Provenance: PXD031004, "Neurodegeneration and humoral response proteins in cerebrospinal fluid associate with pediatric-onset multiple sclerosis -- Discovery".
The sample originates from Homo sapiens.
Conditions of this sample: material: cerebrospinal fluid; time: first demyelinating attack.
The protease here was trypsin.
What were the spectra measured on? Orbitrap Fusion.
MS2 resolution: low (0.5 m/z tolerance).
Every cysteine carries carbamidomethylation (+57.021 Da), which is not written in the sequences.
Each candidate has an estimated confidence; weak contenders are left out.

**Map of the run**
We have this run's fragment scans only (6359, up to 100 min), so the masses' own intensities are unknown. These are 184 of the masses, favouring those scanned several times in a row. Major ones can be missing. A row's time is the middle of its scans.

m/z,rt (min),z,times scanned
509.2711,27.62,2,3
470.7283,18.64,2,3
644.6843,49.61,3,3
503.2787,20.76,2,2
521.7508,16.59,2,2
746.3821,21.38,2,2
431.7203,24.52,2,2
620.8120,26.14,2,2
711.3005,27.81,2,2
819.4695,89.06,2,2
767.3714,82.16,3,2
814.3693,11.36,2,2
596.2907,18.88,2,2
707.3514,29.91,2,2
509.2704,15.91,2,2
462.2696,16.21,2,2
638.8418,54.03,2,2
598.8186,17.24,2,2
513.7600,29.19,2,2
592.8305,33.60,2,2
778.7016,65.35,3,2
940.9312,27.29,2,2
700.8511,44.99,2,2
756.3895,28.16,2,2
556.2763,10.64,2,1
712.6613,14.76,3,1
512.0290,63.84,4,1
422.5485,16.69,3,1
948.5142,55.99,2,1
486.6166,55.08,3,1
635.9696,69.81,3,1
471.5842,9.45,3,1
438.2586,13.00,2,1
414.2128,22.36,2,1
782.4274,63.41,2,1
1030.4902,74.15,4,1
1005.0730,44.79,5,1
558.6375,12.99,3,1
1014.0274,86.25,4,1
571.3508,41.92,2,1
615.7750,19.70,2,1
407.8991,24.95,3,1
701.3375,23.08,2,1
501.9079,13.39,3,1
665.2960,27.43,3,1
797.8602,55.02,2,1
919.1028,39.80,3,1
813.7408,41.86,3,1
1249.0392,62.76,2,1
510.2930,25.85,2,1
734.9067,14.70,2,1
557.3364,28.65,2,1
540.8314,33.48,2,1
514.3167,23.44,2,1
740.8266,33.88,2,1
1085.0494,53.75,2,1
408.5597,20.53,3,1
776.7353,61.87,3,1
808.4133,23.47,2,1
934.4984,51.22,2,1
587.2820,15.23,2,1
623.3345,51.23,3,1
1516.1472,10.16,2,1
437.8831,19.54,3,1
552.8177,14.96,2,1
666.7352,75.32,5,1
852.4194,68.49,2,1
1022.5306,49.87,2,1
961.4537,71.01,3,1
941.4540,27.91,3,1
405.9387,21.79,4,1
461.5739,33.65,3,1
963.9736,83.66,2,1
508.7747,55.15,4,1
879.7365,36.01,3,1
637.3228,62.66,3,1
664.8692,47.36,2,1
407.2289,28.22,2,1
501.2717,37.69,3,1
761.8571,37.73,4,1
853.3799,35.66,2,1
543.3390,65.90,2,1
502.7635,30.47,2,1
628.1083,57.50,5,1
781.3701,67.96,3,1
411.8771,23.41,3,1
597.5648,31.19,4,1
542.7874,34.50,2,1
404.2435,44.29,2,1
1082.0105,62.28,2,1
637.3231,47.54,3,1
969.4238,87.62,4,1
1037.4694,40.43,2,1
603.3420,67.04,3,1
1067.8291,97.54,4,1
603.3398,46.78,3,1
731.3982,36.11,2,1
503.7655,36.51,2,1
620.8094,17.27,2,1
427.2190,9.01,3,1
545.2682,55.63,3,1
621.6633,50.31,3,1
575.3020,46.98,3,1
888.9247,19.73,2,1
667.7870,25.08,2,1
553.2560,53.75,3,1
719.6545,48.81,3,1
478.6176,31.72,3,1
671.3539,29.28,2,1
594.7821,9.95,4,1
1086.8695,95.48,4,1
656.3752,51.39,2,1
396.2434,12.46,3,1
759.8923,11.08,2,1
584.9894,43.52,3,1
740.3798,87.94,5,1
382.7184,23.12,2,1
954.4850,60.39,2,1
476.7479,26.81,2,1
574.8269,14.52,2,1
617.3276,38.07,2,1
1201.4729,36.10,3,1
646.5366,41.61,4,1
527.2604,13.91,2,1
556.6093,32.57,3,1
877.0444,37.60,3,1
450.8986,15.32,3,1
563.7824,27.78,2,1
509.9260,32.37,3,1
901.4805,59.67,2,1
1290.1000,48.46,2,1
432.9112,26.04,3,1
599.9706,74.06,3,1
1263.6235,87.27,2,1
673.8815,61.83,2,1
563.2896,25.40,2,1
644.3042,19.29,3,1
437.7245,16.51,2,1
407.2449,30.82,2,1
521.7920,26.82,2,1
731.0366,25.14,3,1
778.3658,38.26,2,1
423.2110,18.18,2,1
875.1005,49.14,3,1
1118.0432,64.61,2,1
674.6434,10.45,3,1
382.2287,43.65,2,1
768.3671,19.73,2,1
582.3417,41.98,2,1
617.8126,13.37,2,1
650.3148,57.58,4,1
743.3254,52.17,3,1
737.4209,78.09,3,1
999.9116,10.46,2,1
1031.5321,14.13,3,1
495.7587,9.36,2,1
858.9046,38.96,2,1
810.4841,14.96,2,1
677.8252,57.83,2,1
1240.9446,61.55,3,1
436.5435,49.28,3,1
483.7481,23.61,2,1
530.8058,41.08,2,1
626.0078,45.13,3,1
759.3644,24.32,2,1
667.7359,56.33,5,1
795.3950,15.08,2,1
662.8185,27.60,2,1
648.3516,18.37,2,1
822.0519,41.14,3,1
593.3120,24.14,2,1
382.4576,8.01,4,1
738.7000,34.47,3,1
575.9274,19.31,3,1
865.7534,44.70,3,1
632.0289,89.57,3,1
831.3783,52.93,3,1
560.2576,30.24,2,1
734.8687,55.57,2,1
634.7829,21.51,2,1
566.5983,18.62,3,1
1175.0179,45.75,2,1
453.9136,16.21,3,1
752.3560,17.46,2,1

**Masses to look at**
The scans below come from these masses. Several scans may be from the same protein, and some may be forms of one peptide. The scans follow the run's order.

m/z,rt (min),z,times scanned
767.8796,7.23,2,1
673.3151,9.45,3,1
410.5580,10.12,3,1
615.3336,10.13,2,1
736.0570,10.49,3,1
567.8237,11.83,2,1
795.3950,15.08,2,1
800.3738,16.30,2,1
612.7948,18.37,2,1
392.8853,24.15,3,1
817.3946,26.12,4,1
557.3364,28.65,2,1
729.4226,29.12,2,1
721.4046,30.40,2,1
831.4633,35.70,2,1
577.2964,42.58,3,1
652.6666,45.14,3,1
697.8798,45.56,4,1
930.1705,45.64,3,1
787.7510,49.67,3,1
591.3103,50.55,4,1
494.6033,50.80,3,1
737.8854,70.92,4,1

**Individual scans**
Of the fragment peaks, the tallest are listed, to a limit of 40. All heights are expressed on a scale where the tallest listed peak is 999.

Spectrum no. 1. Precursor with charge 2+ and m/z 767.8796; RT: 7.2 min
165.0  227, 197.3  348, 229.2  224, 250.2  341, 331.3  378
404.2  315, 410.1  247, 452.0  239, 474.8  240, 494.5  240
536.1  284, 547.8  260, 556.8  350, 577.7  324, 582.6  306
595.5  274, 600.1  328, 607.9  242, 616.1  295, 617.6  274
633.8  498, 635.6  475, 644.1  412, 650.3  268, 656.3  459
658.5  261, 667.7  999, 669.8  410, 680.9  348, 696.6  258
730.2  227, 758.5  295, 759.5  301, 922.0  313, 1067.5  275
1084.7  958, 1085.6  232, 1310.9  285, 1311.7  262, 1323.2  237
Peak assignments: 331.3 y_3 +PSK | 758.5 y_7 | 494.5 y_9(2+) +QT | 1084.7 y_10 +P | 1310.9 y_12 +PE | 656.3 y_12(2+) | 1067.5 y_10-NH3 | 658.5 b_6-H2O | 197.3 a_2 | 1085.6 y_10 M+1
Peptide candidates:
1. SHPEPQTPKDSPSK [0.90]
From: Trans-Golgi network integral membrane protein 2 (TGOLN2, O43493)

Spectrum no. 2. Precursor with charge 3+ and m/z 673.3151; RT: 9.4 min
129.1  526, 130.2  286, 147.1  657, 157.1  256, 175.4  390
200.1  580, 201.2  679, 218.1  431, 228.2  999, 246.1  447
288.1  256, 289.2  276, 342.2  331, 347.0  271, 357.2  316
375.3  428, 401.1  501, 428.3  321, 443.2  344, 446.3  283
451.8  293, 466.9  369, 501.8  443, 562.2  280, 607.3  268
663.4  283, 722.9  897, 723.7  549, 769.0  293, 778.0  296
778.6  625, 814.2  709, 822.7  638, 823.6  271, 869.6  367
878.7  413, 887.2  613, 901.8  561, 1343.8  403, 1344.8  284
Peak assignments: 218.1 y_2 +AK | 562.2 y_6 | 901.8 y_9 +PNK | 501.8 y_10(2+) +T | 1343.8 y_13 +PED | 722.9 y_14(2+) +T | 822.7 y_16(2+) +AQ | 887.2 y_17(2+) +E | 175.4 b_2 +SS | 246.1 b_3 +A | 375.3 b_4 +E | 446.3 b_5 +A | 288.1 b_6(2+) +Q | 129.1 y_1-H2O | 200.1 y_2-H2O | 663.4 y_13-H2O(2+) | 778.0 y_15-H2O(2+) | 157.1 b_2-H2O | 228.2 b_3-H2O | 428.3 b_5-H2O | 147.1 y_1 or a_2 | 1344.8 y_13 M+1
Peptide candidates:
1. SSAEAQTPEDTPNKSGAEAK [0.99]
From: Trans-Golgi network integral membrane protein 2 (TGOLN2, O43493)

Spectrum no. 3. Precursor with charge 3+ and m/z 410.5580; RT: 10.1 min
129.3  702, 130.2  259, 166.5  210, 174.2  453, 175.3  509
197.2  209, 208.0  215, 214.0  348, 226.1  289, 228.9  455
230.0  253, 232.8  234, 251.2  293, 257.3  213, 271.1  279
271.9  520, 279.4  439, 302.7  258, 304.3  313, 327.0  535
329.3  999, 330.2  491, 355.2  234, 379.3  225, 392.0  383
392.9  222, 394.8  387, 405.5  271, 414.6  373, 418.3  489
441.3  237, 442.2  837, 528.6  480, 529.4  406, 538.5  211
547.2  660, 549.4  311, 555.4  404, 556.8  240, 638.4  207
Peak assignments: 175.3 y_1 +R | 304.3 y_2 +E | 418.3 y_3 +N | 547.2 y_4 +E | 226.1 y_5(3+) +K | 394.8 y_6(2+) +L | 392.0 y_9(3+) +RDI | 214.0 b_2 +GR | 329.3 b_3 +D | 442.2 b_4 +I | 555.4 b_5 +L | 271.9 b_7(3+) +KE | 528.6 b_9(2+) +NE | 197.2 b_2-NH3
Peptide candidates:
1. GRDILKENER [0.99]
From: Contactin-4 (CNTN4, Q8IWV2)

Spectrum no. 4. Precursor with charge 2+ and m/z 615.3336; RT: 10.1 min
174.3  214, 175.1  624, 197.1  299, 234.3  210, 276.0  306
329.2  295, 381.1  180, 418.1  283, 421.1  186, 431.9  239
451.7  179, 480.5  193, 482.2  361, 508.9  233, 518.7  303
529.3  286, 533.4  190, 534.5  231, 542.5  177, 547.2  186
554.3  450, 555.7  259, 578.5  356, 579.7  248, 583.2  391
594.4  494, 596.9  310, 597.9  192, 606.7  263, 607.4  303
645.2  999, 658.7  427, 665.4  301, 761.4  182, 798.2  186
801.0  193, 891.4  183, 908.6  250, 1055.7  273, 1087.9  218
Same neutral mass as scan 3, in a different charge state and at about the same time. The peaks in common include that scan's b_3, y_1, y_3 and y_4.
Peak assignments: 175.1 y_1 +R | 418.1 y_3 +NE | 547.2 y_4 +E | 508.9 y_8(2+) | 329.2 b_3 +GRD | 1055.7 b_9 | 529.3 y_4-H2O | 197.1 b_2-NH3 | 665.4 b_6-H2O | 908.6 b_8-H2O | 606.7 parent-H2O(2+)
Peptide candidates:
1. GRDILKENER [0.95]
From: Contactin-4 (CNTN4, Q8IWV2)

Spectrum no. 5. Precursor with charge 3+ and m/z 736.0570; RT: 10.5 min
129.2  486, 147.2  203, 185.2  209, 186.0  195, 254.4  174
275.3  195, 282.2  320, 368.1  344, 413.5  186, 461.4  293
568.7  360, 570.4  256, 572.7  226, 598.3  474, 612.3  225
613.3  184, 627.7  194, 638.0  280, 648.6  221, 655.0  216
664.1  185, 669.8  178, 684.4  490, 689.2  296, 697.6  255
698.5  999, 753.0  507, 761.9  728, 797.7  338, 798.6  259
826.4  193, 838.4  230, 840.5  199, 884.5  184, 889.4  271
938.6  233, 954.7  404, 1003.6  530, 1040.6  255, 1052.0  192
Peak assignments: 147.2 y_1 +K | 275.3 y_2 +K | 598.3 y_5 +HGE | 697.6 y_6 +V | 413.5 y_7(2+) +Q | 761.9 y_14(2+) | 797.7 y_15(2+) +A | 1003.6 y_19(2+) | 698.5 y_20(3+) +S | 684.4 b_7 | 838.4 b_9 +PG | 627.7 b_13(2+) | 129.2 y_1-H2O | 282.2 b_3-H2O | 461.4 y_4 or b_10-H2O(2+)
Peptide candidates:
1. LSVANKAPGTEGQQQVHGEKK [0.99]
From: Protein lifeguard 2 (FAIM2, Q9BWQ8)

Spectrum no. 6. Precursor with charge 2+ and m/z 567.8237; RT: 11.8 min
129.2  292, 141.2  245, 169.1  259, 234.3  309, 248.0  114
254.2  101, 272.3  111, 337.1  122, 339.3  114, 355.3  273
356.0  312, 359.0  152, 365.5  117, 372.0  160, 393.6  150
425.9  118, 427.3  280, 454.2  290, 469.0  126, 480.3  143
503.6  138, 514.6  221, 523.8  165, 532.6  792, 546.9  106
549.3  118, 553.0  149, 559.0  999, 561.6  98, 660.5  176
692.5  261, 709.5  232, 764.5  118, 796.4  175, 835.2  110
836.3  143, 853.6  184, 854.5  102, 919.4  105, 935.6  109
Peak assignments: 272.3 y_2 +PR | 709.5 y_6 | 355.3 y_6(2+) | 796.4 y_7 +S | 853.6 y_8 +G | 427.3 y_8(2+) | 532.6 y_10(2+) +PL | 169.1 b_2 +AP | 339.3 b_4 +LG | 692.5 y_6-NH3 | 141.2 a_2 | 254.2 a_3 or y_2-H2O | 559.0 parent-H2O(2+) | 854.5 y_8 M+1
Peptide candidates:
1. APLGSPSPRPR [0.99]
From: A disintegrin and metalloproteinase with thrombospondin motifs 4 (ADAMTS4, O75173)

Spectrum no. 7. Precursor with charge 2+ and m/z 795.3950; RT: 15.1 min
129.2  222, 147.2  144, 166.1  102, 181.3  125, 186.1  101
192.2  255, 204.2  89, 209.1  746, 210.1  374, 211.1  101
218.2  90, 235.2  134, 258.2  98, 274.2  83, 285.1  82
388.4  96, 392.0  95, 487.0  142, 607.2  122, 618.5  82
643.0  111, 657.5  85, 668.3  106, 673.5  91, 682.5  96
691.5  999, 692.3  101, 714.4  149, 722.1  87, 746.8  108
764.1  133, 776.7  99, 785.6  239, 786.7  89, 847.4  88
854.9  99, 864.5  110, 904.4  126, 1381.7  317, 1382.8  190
Peak assignments: 147.2 y_1 +K | 388.4 y_3 +LQ | 657.5 y_6 +PGD | 714.4 y_7 +G | 643.0 y_13(2+) | 1381.7 y_14 +P | 691.5 y_14(2+) | 209.1 b_2 +AH | 668.3 b_7 | 129.2 y_1-H2O | 258.2 y_2-NH3 | 682.5 y_14-H2O(2+) | 181.3 a_2 | 1382.8 y_14 M+1
Peptide candidates:
1. AHPAGSFHAGPGDLQK [0.99]
From: Beta-galactoside alpha-2,6-sialyltransferase 2 (ST6GAL2, Q96JF0)

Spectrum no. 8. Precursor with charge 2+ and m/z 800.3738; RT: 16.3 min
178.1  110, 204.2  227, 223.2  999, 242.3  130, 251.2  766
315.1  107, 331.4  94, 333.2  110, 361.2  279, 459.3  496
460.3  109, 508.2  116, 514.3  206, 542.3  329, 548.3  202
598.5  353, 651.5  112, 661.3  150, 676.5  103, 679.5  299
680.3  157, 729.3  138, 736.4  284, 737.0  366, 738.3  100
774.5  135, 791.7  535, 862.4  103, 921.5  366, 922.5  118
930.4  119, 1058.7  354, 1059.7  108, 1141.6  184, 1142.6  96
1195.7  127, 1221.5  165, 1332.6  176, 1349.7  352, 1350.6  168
Peak assignments: 204.2 y_2 +GK | 333.2 y_3 +E | 548.3 y_5 +SQ | 676.5 y_6 +Q | 862.4 y_7 +W | 1221.5 y_10 +ETE | 1349.7 y_11 +Q | 251.2 b_2 +HI | 508.2 b_4 +QE | 738.3 b_6 +TE | 315.1 y_3-H2O | 1332.6 y_11-NH3 | 361.2 b_3-H2O | 223.2 a_2 | 791.7 parent-H2O(2+) | 1350.6 y_11 M+1
Peptide candidates:
1. HIQETEWQSQEGK [0.99]
From: SPARC-like protein 1 (SPARCL1, Q14515)

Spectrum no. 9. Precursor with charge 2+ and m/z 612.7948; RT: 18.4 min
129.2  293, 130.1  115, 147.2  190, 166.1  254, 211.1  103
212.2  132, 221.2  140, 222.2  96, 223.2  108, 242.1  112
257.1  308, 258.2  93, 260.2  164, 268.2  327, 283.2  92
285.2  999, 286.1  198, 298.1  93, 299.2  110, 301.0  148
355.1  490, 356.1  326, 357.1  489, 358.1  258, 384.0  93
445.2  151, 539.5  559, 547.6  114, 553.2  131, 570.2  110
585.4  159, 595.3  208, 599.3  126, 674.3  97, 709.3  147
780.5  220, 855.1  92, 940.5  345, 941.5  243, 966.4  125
Peak assignments: 147.2 y_1 +K | 260.2 y_2 +L | 709.3 y_6 | 355.1 y_6(2+) | 780.5 y_7 +A | 940.5 y_8 +C | 539.5 y_9(2+) +H | 285.2 b_2 +FH | 445.2 b_3 +C | 674.3 b_6 +ATG | 129.2 y_1-H2O | 599.3 b_5-H2O | 257.1 a_2 | 941.5 y_8 M+1
Peptide candidates:
1. FHCATGYQLK [0.99]
From: Seizure protein 6 homolog (SEZ6, Q53EL9)

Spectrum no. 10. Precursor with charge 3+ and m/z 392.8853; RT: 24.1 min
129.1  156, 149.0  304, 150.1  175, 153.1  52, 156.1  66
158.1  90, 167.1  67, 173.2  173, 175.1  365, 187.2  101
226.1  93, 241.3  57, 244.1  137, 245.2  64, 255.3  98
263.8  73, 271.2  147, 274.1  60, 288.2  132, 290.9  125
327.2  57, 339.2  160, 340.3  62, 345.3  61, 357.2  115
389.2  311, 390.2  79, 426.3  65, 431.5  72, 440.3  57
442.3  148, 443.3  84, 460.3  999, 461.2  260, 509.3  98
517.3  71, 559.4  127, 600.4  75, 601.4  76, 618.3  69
Peak assignments: 175.1 y_1 +R | 389.2 y_3 +LT | 618.3 y_5 +KT | 187.2 b_2 +GE | 460.3 b_4 +CL | 559.4 b_5 +V | 158.1 y_1-NH3 | 600.4 y_5-H2O | 271.2 b_5-H2O(2+) | 442.3 b_4-H2O or b_8-H2O(2+) | 390.2 y_3 M+1 | 461.2 b_4 M+1
Peptide candidates:
1. GECLVKTLTR [0.95]
From: Plexin-B3 (PLXNB3, Q9ULL4)

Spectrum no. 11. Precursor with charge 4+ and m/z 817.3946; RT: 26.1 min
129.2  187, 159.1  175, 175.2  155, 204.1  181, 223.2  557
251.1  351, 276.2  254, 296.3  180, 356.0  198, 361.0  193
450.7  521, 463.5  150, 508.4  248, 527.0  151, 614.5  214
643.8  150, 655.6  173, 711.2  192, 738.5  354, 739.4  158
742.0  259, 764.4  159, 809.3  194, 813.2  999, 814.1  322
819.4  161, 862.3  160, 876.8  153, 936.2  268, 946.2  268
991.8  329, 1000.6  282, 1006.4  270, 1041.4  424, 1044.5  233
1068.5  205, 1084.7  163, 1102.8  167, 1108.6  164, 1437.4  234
Compared with scan 8, the neutral mass is about 1666.82 Da heavier. The peaks in common include that scan's b_2, b_4 and b_6.
Peak assignments: 276.2 y_2 +EK | 450.7 y_7(2+) | 643.8 y_11(2+) | 764.4 y_13(2+) +LE | 936.2 y_17(2+) | 1000.6 y_18(2+) +E | 1006.4 y_26(3+) | 251.1 b_2 +HI | 508.4 b_4 +QE | 738.5 b_6 +TE | 527.0 b_8(2+) +WQ | 991.8 b_17(2+) | 129.2 y_1-H2O | 223.2 a_2 | 813.2 parent-H2O(4+) | 159.1 imm W | 739.4 b_6 M+1
Peptide candidates:
1. HIQETEWQSQEGKTGLEAISNHKETEEK [0.90]
From: SPARC-like protein 1 (SPARCL1, Q14515)

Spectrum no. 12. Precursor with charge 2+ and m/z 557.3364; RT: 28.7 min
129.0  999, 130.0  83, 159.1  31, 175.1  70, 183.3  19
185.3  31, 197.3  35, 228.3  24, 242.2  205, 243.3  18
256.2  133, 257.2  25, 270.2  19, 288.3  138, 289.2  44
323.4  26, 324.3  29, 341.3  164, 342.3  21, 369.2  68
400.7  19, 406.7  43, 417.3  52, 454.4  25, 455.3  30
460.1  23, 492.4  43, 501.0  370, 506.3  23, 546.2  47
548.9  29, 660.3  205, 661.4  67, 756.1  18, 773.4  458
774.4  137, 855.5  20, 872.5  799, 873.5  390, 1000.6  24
Peak assignments: 175.1 y_1 +R | 288.3 y_2 +L | 417.3 y_3 +E | 546.2 y_4 +Q(+0.98) | 660.3 y_5 +N | 773.4 y_6 +L | 872.5 y_7 +V | 1000.6 y_8 +K | 501.0 y_8(2+) | 242.2 b_2 +IK | 341.3 b_3 +V | 454.4 b_4 +L | 270.2 y_2-H2O | 855.5 y_7-NH3 | 323.4 b_3-H2O | 324.3 b_3-NH3 | 661.4 y_5 M+1 | 774.4 y_6 M+1 | 873.5 y_7 M+1
Peptide candidates:
1. IKVLNQ(+0.98)ELR [0.98]
From: Apolipoprotein D (APOD, P05090)

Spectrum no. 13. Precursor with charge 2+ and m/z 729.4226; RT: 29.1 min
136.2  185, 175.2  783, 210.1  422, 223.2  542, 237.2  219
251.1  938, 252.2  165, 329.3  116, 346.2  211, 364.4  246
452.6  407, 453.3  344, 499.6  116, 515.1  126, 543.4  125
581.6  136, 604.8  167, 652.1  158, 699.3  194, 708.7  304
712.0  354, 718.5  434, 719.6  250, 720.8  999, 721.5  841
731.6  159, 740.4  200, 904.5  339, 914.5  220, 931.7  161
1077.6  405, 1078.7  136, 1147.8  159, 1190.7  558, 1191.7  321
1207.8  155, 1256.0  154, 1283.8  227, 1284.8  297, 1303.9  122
Peak assignments: 175.2 y_1 +R | 718.5 y_6 | 931.7 y_8 +GR | 1207.8 y_10 +LY | 604.8 y_10(2+) | 251.1 b_2 +HL | 364.4 b_3 +L | 740.4 b_6 +YGR | 1283.8 b_11 | 914.5 y_8-NH3 | 1303.9 y_11-NH3 | 346.2 b_3-H2O | 223.2 a_2 | 720.8 parent-H2O(2+) | 136.2 imm Y | 719.6 y_6 M+1
Peptide candidates:
1. HLLYGRPAVLYR [0.90]
From: Autotaxin (ENPP2, Q13822)

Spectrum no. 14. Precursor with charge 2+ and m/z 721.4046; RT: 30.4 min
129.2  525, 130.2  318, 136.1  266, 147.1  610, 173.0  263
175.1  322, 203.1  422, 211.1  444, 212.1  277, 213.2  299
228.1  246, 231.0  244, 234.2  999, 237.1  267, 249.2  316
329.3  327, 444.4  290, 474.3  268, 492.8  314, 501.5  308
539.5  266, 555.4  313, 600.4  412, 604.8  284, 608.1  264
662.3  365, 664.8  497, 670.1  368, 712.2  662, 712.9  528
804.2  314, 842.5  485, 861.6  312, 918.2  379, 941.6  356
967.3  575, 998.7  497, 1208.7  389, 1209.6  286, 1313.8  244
Peak assignments: 147.1 y_1 +K | 234.2 y_2 +S | 444.4 y_4 +PL | 501.5 y_5 +G | 600.4 y_6 +V | 492.8 y_9(2+) +IRD | 608.1 y_11(2+) +TE | 664.8 y_12(2+) +N | 228.1 b_2 +LN | 329.3 b_3 +T | 842.5 b_7 | 941.6 b_8 +V | 998.7 b_9 +G | 1208.7 b_11 +PL | 604.8 b_11(2+) | 129.2 y_1-H2O | 211.1 b_2-NH3 | 539.5 b_10-H2O(2+) | 712.2 parent-H2O(2+) | 1209.6 b_11 M+1
Peptide candidates:
1. LNTEIRDVGPLSK [0.99]
From: Ephrin type-A receptor 4 (EPHA4, P54764)

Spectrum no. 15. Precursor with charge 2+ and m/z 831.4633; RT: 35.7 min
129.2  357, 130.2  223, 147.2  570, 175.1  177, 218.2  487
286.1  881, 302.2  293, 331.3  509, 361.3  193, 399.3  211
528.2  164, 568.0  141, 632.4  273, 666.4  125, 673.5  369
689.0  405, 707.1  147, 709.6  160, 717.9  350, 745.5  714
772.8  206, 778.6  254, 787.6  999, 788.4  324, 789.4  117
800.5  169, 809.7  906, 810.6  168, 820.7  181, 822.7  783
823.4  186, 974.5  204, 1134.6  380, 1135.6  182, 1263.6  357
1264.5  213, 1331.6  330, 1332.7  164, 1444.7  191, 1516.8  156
Peak assignments: 147.2 y_1 +K | 218.2 y_2 +A | 331.3 y_3 +L | 632.4 y_6 +TSI | 745.5 y_7 +L | 1331.6 b_12 | 666.4 b_12(2+) | 1444.7 b_13 +L | 822.7 parent-H2O(2+) | 823.4 parent-NH3(2+) | 1332.7 b_12 M+1
Peptide candidates:
1. ESRRGHGHLTSILAK [0.90]
From: Ubinuclein-1 (UBN1, Q9NPG3)

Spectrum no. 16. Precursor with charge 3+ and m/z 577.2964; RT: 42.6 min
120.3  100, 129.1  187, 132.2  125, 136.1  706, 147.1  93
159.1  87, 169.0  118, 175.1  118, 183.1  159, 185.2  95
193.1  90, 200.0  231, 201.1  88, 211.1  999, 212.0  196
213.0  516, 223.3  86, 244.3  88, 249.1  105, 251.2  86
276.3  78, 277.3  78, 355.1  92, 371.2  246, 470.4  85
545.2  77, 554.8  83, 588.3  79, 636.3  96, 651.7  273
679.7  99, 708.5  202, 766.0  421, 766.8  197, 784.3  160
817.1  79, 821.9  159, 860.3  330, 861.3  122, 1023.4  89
Peak assignments: 175.1 y_1 +R | 371.2 y_3 +PV | 470.4 y_4 +V | 784.3 y_7 +NSL | 554.8 y_9(2+) +HW | 651.7 y_11(2+) +PP | 679.7 y_12(2+) +G | 708.5 y_13(2+) +G | 766.0 y_14(2+) +D | 200.0 b_2 +AQ | 545.2 y_9-H2O(2+) | 183.1 b_2-NH3 | 355.1 b_4-NH3 | 159.1 imm W
Peptide candidates:
1. AQDGGPPHWNSLVPVR [0.99]
From: Protocadherin Fat 2 (FAT2, Q9NYQ8)

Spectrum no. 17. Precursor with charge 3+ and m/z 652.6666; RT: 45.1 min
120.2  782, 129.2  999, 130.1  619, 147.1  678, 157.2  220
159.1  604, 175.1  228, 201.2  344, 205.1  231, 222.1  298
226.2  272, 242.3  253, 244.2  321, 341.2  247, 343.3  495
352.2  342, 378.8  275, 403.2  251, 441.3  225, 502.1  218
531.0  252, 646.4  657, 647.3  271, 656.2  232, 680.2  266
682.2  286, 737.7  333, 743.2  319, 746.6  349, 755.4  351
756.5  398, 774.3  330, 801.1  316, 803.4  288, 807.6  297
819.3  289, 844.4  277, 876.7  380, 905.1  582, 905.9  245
Peak assignments: 147.1 y_1 +K | 343.3 y_3 +PV | 743.2 y_6 +ERD | 682.2 y_11(2+) | 746.6 y_12(2+) +Q | 803.4 y_13(2+) +L | 876.7 y_14(2+) +F | 905.1 y_15(2+) +G | 205.1 b_2 +FG | 352.2 b_3 +F | 807.6 b_13(2+) | 441.3 y_4-NH3 | 120.2 imm F
Peptide candidates:
1. FGFLQEFSKEERDPVK [0.90]
From: Contactin-2 (CNTN2, Q02246)

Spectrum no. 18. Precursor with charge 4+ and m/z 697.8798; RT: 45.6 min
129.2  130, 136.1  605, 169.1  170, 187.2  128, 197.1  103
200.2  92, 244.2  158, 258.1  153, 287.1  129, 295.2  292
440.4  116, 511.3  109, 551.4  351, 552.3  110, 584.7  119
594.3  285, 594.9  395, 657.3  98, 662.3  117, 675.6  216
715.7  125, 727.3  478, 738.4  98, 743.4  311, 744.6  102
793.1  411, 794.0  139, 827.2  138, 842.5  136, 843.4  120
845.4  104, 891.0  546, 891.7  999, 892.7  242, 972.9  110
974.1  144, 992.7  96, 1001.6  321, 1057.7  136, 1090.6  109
Peak assignments: 244.2 y_2 +PK | 551.4 y_5 +PPL | 992.7 y_9 | 743.4 y_13(2+) | 793.1 y_14(2+) +V | 891.0 y_16(2+) +PV | 972.9 y_17(2+) +Y | 1057.7 y_19(2+) +LG | 187.2 b_2 +EG | 258.1 b_3 +A | 845.4 b_9 | 129.2 y_1-H2O | 169.1 b_2-H2O | 657.3 b_7-H2O | 842.5 y_15(2+) or b_16(2+) | 136.1 imm Y | 552.3 y_5 M+1
Peptide candidates:
1. EGAMSAQLGYPVVGWHIANKKPPLPK [0.90]
From: Dystroglycan 1 (DAG1, Q14118)

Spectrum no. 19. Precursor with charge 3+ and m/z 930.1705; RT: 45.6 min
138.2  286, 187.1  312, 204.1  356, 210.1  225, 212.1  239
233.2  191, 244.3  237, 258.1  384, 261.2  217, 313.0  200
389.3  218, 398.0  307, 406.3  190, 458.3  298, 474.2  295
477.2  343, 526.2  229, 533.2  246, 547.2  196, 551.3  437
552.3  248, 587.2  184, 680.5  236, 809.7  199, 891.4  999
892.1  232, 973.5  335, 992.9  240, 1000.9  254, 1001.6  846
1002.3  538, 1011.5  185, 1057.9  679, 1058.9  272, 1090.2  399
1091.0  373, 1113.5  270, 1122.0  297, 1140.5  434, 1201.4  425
The same neutral mass as scan 18, at another charge and at about the same time. Recurring here: that scan's b_2, b_3, y_2, y_5, y_16(2+) and y_19(2+).
Peak assignments: 244.3 y_2 +PK | 551.3 y_5 +PPL | 891.4 y_16(2+) | 1001.6 y_18(2+) +GY | 1057.9 y_19(2+) +L | 1122.0 y_20(2+) +Q | 187.1 b_2 +EG | 258.1 b_3 +A | 389.3 b_4 +M | 547.2 b_6 +SA | 533.2 y_5-H2O | 458.3 b_5-H2O | 992.9 y_9 or y_18-NH3(2+)
Peptide candidates:
1. EGAMSAQLGYPVVGWHIANKKPPLPK [0.90]
From: Dystroglycan 1 (DAG1, Q14118)

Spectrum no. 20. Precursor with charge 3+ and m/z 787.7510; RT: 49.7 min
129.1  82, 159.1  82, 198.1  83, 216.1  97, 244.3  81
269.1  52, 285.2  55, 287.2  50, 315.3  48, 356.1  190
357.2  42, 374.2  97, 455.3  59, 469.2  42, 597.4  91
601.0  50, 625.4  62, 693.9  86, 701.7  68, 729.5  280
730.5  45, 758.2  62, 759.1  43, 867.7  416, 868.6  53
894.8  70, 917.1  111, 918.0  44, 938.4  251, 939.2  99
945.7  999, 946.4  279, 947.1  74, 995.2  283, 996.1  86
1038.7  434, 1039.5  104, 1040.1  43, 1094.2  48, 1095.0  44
Peak assignments: 244.3 y_2 +PK | 315.3 y_3 +A | 597.4 y_6 +PGK | 701.7 y_12(2+) | 894.8 y_15(2+) +SWL | 938.4 y_16(2+) +S | 287.2 b_3 +ASQ | 374.2 b_4 +S | 129.1 y_1-H2O | 269.1 b_3-H2O | 356.1 b_4-H2O | 469.2 b_5-H2O
Peptide candidates:
1. ASQSISSWLAWYQQKPGKAPK [0.99]
From: Immunoglobulin kappa variable 1-5 (IGKV1-5, P01602)

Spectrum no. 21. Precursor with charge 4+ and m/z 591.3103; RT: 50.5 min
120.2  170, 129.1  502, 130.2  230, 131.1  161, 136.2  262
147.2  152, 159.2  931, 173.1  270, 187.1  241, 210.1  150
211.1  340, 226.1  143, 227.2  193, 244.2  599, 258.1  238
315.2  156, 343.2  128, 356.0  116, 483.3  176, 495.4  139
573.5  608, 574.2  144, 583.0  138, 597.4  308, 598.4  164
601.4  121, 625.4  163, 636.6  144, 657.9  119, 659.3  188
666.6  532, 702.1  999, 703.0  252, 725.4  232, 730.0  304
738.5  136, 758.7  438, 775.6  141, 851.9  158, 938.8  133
Peak assignments: 147.2 y_1 +K | 244.2 y_2 +P | 315.2 y_3 +A | 597.4 y_6 +PGK | 725.4 y_7 +K | 573.5 y_10(2+) +YQ(+0.98)Q | 666.6 y_11(2+) +W | 702.1 y_12(2+) +A | 758.7 y_13(2+) +L | 851.9 y_14(2+) +W | 938.8 y_16(2+) +SS | 129.1 y_1-H2O | 226.1 y_2-H2O | 227.2 y_2-NH3 | 483.3 y_5-NH3 | 136.2 imm Y | 159.2 imm W
Peptide candidates:
1. ASQSISSWLAWYQ(+0.98)QKPGKAPK [0.50]
2. ASQSISSWLAWYQQ(+0.98)KPGKAPK [0.45]
The fragments leave the site open.
From: Immunoglobulin kappa variable 1-5 (IGKV1-5, P01602)

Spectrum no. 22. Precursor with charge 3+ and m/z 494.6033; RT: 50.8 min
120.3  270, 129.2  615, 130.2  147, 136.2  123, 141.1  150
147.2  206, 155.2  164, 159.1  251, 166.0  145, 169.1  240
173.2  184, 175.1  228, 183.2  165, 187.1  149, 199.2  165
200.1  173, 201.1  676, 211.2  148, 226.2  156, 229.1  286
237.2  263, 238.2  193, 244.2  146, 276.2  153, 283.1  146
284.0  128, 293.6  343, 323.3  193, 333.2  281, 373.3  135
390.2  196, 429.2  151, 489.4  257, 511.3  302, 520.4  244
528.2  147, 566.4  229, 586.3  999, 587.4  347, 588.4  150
Peak assignments: 175.1 y_1 +R | 276.2 y_2 +T | 390.2 y_3 +N | 586.3 y_5 +PV | 293.6 y_5(2+) | 229.1 b_2 +DL | 429.2 b_4 +AE | 528.2 b_5 +V | 201.1 a_2 | 587.4 y_5 M+1
Peptide candidates:
1. DLAEVPASIPVNTR [0.99]
From: Leucine-rich repeat-containing protein 4B (LRRC4B, Q9NT99)

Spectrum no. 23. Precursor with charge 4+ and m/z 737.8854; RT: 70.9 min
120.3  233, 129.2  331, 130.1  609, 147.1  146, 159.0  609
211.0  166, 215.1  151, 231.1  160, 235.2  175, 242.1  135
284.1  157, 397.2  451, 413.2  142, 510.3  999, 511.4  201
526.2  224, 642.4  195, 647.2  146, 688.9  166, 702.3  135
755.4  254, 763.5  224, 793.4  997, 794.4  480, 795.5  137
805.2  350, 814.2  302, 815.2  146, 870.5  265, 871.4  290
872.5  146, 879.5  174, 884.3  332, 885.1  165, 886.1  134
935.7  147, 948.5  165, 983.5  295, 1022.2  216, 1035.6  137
Peak assignments: 147.1 y_1 +K | 413.2 y_3 +HE | 510.3 y_4 +P | 793.4 y_6 +PW | 397.2 y_6(2+) | 1035.6 y_8 +EL | 642.4 b_4 | 755.4 b_5 +L | 870.5 b_6 +D | 763.5 b_13(2+) | 814.2 b_14(2+) +T | 1022.2 b_17(2+) +WTE | 130.1 y_1-NH3 | 805.2 b_14-H2O(2+) | 948.5 b_16-H2O(2+) | 242.1 a_2 | 129.2 a_1 or y_1-H2O | 983.5 b_7 or y_17(2+) | 159.0 imm W | 511.4 y_4 M+1 | 794.4 y_6 M+1
Peptide candidates:
1. RLWWLDLKSGAQATWTELPWPHEK [0.99]
From: Hemopexin (HPX, P02790)

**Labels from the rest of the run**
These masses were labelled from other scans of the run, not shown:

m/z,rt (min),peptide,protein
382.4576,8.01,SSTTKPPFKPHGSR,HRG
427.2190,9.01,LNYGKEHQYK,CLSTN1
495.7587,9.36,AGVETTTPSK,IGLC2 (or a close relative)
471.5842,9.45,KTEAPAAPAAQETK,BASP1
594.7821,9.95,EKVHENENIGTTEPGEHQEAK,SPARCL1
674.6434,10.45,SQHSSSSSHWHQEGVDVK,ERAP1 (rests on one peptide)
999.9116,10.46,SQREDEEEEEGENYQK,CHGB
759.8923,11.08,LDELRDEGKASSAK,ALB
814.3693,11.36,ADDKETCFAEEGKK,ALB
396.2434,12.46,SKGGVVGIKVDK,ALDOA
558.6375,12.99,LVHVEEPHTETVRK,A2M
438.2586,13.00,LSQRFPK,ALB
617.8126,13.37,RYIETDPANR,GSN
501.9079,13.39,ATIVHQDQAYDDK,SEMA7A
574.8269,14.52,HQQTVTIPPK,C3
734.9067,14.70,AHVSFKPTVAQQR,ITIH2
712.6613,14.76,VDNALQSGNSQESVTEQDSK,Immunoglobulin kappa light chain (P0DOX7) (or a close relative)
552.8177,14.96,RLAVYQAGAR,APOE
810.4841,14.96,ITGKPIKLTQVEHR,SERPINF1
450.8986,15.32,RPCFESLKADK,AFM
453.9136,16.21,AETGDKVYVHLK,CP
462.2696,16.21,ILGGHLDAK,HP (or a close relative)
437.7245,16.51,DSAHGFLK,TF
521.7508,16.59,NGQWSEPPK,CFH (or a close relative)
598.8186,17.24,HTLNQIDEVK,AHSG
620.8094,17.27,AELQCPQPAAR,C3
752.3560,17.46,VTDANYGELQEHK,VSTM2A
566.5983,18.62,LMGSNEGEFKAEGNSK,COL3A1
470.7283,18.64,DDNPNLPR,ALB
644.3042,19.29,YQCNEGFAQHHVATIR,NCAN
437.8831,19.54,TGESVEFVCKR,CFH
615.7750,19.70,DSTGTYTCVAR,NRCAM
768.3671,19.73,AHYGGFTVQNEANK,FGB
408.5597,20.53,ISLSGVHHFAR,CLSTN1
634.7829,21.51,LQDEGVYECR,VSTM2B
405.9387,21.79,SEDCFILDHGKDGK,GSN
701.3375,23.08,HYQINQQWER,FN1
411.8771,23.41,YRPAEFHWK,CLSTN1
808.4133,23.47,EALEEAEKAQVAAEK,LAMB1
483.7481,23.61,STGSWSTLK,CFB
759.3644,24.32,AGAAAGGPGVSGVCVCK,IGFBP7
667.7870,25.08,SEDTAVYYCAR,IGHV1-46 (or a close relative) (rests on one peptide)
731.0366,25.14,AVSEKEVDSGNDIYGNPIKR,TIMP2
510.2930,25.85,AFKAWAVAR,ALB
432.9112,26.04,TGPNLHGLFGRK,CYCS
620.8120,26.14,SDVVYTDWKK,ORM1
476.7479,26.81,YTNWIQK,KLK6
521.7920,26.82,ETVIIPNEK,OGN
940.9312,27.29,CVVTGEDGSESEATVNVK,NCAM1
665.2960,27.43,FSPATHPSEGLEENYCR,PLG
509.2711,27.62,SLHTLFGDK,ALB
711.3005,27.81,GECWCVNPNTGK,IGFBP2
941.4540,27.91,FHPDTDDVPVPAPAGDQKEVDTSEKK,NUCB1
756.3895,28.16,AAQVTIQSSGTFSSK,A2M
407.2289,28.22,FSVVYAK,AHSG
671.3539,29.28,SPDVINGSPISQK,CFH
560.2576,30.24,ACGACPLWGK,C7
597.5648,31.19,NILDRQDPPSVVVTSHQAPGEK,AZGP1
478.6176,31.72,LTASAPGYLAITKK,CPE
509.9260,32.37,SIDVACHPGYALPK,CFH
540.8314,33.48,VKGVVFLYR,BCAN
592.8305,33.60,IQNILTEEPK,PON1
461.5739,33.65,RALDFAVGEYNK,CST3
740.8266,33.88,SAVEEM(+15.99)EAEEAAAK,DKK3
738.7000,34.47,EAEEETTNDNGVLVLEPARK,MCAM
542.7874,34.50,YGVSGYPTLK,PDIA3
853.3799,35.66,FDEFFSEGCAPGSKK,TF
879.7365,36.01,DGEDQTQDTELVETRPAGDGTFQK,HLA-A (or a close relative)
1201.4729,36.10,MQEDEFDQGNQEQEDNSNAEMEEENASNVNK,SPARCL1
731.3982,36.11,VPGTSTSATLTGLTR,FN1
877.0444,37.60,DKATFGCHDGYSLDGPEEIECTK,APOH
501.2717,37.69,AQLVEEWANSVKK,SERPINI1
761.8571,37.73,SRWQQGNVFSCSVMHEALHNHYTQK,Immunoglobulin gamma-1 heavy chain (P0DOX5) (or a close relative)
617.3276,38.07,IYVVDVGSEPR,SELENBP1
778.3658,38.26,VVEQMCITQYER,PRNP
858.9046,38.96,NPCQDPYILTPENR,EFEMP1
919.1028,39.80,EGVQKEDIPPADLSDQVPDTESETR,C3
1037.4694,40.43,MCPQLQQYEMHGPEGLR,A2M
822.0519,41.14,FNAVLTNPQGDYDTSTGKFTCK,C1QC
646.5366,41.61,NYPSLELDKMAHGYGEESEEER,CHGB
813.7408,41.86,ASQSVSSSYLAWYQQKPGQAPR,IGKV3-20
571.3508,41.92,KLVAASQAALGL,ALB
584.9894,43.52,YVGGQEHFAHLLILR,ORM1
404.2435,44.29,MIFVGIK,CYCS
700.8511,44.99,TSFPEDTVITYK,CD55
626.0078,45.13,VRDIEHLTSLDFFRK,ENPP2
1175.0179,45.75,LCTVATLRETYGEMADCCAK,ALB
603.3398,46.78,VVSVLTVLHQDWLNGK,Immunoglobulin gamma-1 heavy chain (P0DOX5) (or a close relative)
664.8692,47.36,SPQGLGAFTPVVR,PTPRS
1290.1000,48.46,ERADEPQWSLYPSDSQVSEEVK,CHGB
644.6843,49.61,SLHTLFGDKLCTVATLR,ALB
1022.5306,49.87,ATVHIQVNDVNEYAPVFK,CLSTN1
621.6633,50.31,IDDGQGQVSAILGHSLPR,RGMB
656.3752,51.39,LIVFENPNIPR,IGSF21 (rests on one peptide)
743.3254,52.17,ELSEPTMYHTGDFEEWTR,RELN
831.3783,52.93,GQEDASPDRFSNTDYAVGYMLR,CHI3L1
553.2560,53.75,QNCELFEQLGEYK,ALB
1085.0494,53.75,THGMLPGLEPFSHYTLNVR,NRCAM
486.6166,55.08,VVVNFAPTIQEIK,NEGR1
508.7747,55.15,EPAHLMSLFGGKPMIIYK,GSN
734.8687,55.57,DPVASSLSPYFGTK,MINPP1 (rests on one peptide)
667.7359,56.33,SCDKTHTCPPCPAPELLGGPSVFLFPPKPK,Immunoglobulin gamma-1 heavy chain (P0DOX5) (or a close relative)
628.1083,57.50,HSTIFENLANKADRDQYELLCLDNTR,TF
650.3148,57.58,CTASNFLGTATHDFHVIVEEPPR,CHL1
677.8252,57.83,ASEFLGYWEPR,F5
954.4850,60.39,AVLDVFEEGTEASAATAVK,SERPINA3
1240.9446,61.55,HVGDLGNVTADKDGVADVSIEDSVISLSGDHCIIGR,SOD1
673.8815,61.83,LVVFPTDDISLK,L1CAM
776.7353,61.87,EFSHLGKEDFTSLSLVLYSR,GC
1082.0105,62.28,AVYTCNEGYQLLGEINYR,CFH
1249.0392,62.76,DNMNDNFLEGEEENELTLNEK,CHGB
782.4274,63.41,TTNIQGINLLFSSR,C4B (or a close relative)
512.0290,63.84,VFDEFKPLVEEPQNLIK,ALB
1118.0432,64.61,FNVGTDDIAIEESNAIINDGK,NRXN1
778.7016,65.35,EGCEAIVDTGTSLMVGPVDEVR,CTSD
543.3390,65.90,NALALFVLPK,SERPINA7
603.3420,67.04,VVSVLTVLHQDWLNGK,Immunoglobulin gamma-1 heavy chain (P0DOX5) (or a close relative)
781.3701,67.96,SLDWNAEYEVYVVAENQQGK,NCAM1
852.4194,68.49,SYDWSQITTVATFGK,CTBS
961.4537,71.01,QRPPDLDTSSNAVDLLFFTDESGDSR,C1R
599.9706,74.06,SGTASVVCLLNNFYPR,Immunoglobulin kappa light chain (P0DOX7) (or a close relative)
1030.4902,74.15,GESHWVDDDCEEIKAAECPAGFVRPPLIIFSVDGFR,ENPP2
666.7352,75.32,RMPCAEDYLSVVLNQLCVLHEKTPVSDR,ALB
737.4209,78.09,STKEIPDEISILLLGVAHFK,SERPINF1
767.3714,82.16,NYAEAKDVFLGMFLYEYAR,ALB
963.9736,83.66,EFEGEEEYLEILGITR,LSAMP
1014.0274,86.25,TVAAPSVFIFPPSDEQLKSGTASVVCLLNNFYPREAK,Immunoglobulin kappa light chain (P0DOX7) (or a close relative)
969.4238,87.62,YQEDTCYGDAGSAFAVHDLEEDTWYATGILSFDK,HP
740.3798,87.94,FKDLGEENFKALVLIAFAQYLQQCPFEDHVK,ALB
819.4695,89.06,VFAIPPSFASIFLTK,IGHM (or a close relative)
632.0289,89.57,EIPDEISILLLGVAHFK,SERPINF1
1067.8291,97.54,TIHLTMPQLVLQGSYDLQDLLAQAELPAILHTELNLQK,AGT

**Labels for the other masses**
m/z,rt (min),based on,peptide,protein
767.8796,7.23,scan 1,SHPEPQTPKDSPSK,TGOLN2
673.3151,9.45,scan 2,SSAEAQTPEDTPNKSGAEAK,TGOLN2
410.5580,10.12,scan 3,GRDILKENER,CNTN4
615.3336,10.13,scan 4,GRDILKENER,CNTN4
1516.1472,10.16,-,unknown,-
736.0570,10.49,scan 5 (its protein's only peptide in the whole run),LSVANKAPGTEGQQQVHGEKK,FAIM2 (rests on one peptide)
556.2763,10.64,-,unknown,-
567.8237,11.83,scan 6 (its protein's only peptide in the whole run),APLGSPSPRPR,ADAMTS4 (rests on one peptide)
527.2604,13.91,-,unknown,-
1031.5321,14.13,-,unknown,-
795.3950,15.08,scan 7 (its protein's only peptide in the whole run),AHPAGSFHAGPGDLQK,ST6GAL2 (rests on one peptide)
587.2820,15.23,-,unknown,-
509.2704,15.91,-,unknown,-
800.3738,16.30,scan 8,HIQETEWQSQEGK,SPARCL1
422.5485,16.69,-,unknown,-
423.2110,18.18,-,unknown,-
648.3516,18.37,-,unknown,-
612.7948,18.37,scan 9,FHCATGYQLK,SEZ6
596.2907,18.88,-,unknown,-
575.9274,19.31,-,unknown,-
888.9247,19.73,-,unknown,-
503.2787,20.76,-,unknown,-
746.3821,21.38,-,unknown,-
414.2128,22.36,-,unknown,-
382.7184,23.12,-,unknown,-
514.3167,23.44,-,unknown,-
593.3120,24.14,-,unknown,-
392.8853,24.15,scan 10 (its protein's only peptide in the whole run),GECLVKTLTR,PLXNB3 (rests on one peptide)
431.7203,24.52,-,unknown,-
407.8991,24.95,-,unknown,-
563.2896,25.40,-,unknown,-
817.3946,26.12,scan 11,HIQETEWQSQEGKTGLEAISNHKETEEK,SPARCL1
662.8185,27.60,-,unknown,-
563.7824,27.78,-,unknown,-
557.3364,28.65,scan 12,IKVLNQ(+0.98)ELR,APOD
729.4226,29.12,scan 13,HLLYGRPAVLYR,ENPP2
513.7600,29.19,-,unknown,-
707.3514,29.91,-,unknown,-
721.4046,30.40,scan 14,LNTEIRDVGPLSK,EPHA4
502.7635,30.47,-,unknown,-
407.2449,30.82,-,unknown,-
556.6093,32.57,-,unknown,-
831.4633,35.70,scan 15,ESRRGHGHLTSILAK,UBN1
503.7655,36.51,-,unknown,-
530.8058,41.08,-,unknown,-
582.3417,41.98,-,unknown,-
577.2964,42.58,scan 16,AQDGGPPHWNSLVPVR,FAT2
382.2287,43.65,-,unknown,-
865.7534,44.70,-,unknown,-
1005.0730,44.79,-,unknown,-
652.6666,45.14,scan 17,FGFLQEFSKEERDPVK,CNTN2
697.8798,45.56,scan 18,EGAMSAQLGYPVVGWHIANKKPPLPK,DAG1
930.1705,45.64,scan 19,EGAMSAQLGYPVVGWHIANKKPPLPK,DAG1
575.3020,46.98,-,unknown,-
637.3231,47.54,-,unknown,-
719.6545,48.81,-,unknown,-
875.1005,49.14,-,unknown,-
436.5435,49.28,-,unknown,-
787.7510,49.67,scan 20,ASQSISSWLAWYQQKPGKAPK,IGKV1-5
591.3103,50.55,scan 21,ASQSISSWLAWYQ(+0.98)QKPGKAPK (site uncertain),IGKV1-5
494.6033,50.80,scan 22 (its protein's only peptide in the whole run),DLAEVPASIPVNTR,LRRC4B (rests on one peptide)
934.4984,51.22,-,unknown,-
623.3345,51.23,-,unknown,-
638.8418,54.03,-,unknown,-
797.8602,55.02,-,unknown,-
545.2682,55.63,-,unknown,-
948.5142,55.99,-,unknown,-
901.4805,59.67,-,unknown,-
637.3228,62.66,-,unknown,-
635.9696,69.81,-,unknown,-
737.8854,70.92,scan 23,RLWWLDLKSGAQATWTELPWPHEK,HPX
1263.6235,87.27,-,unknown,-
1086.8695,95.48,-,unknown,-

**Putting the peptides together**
- Scans 1 and 2: 2 peptides of Trans-Golgi network integral membrane protein 2 (TGOLN2, O43493). These scans cover residues 56-89 of its 437 residues.
- Scans 8 and 11: 2 peptides of SPARC-like protein 1 (SPARCL1, Q14515). These scans cover residues 287-314 of its 664 residues.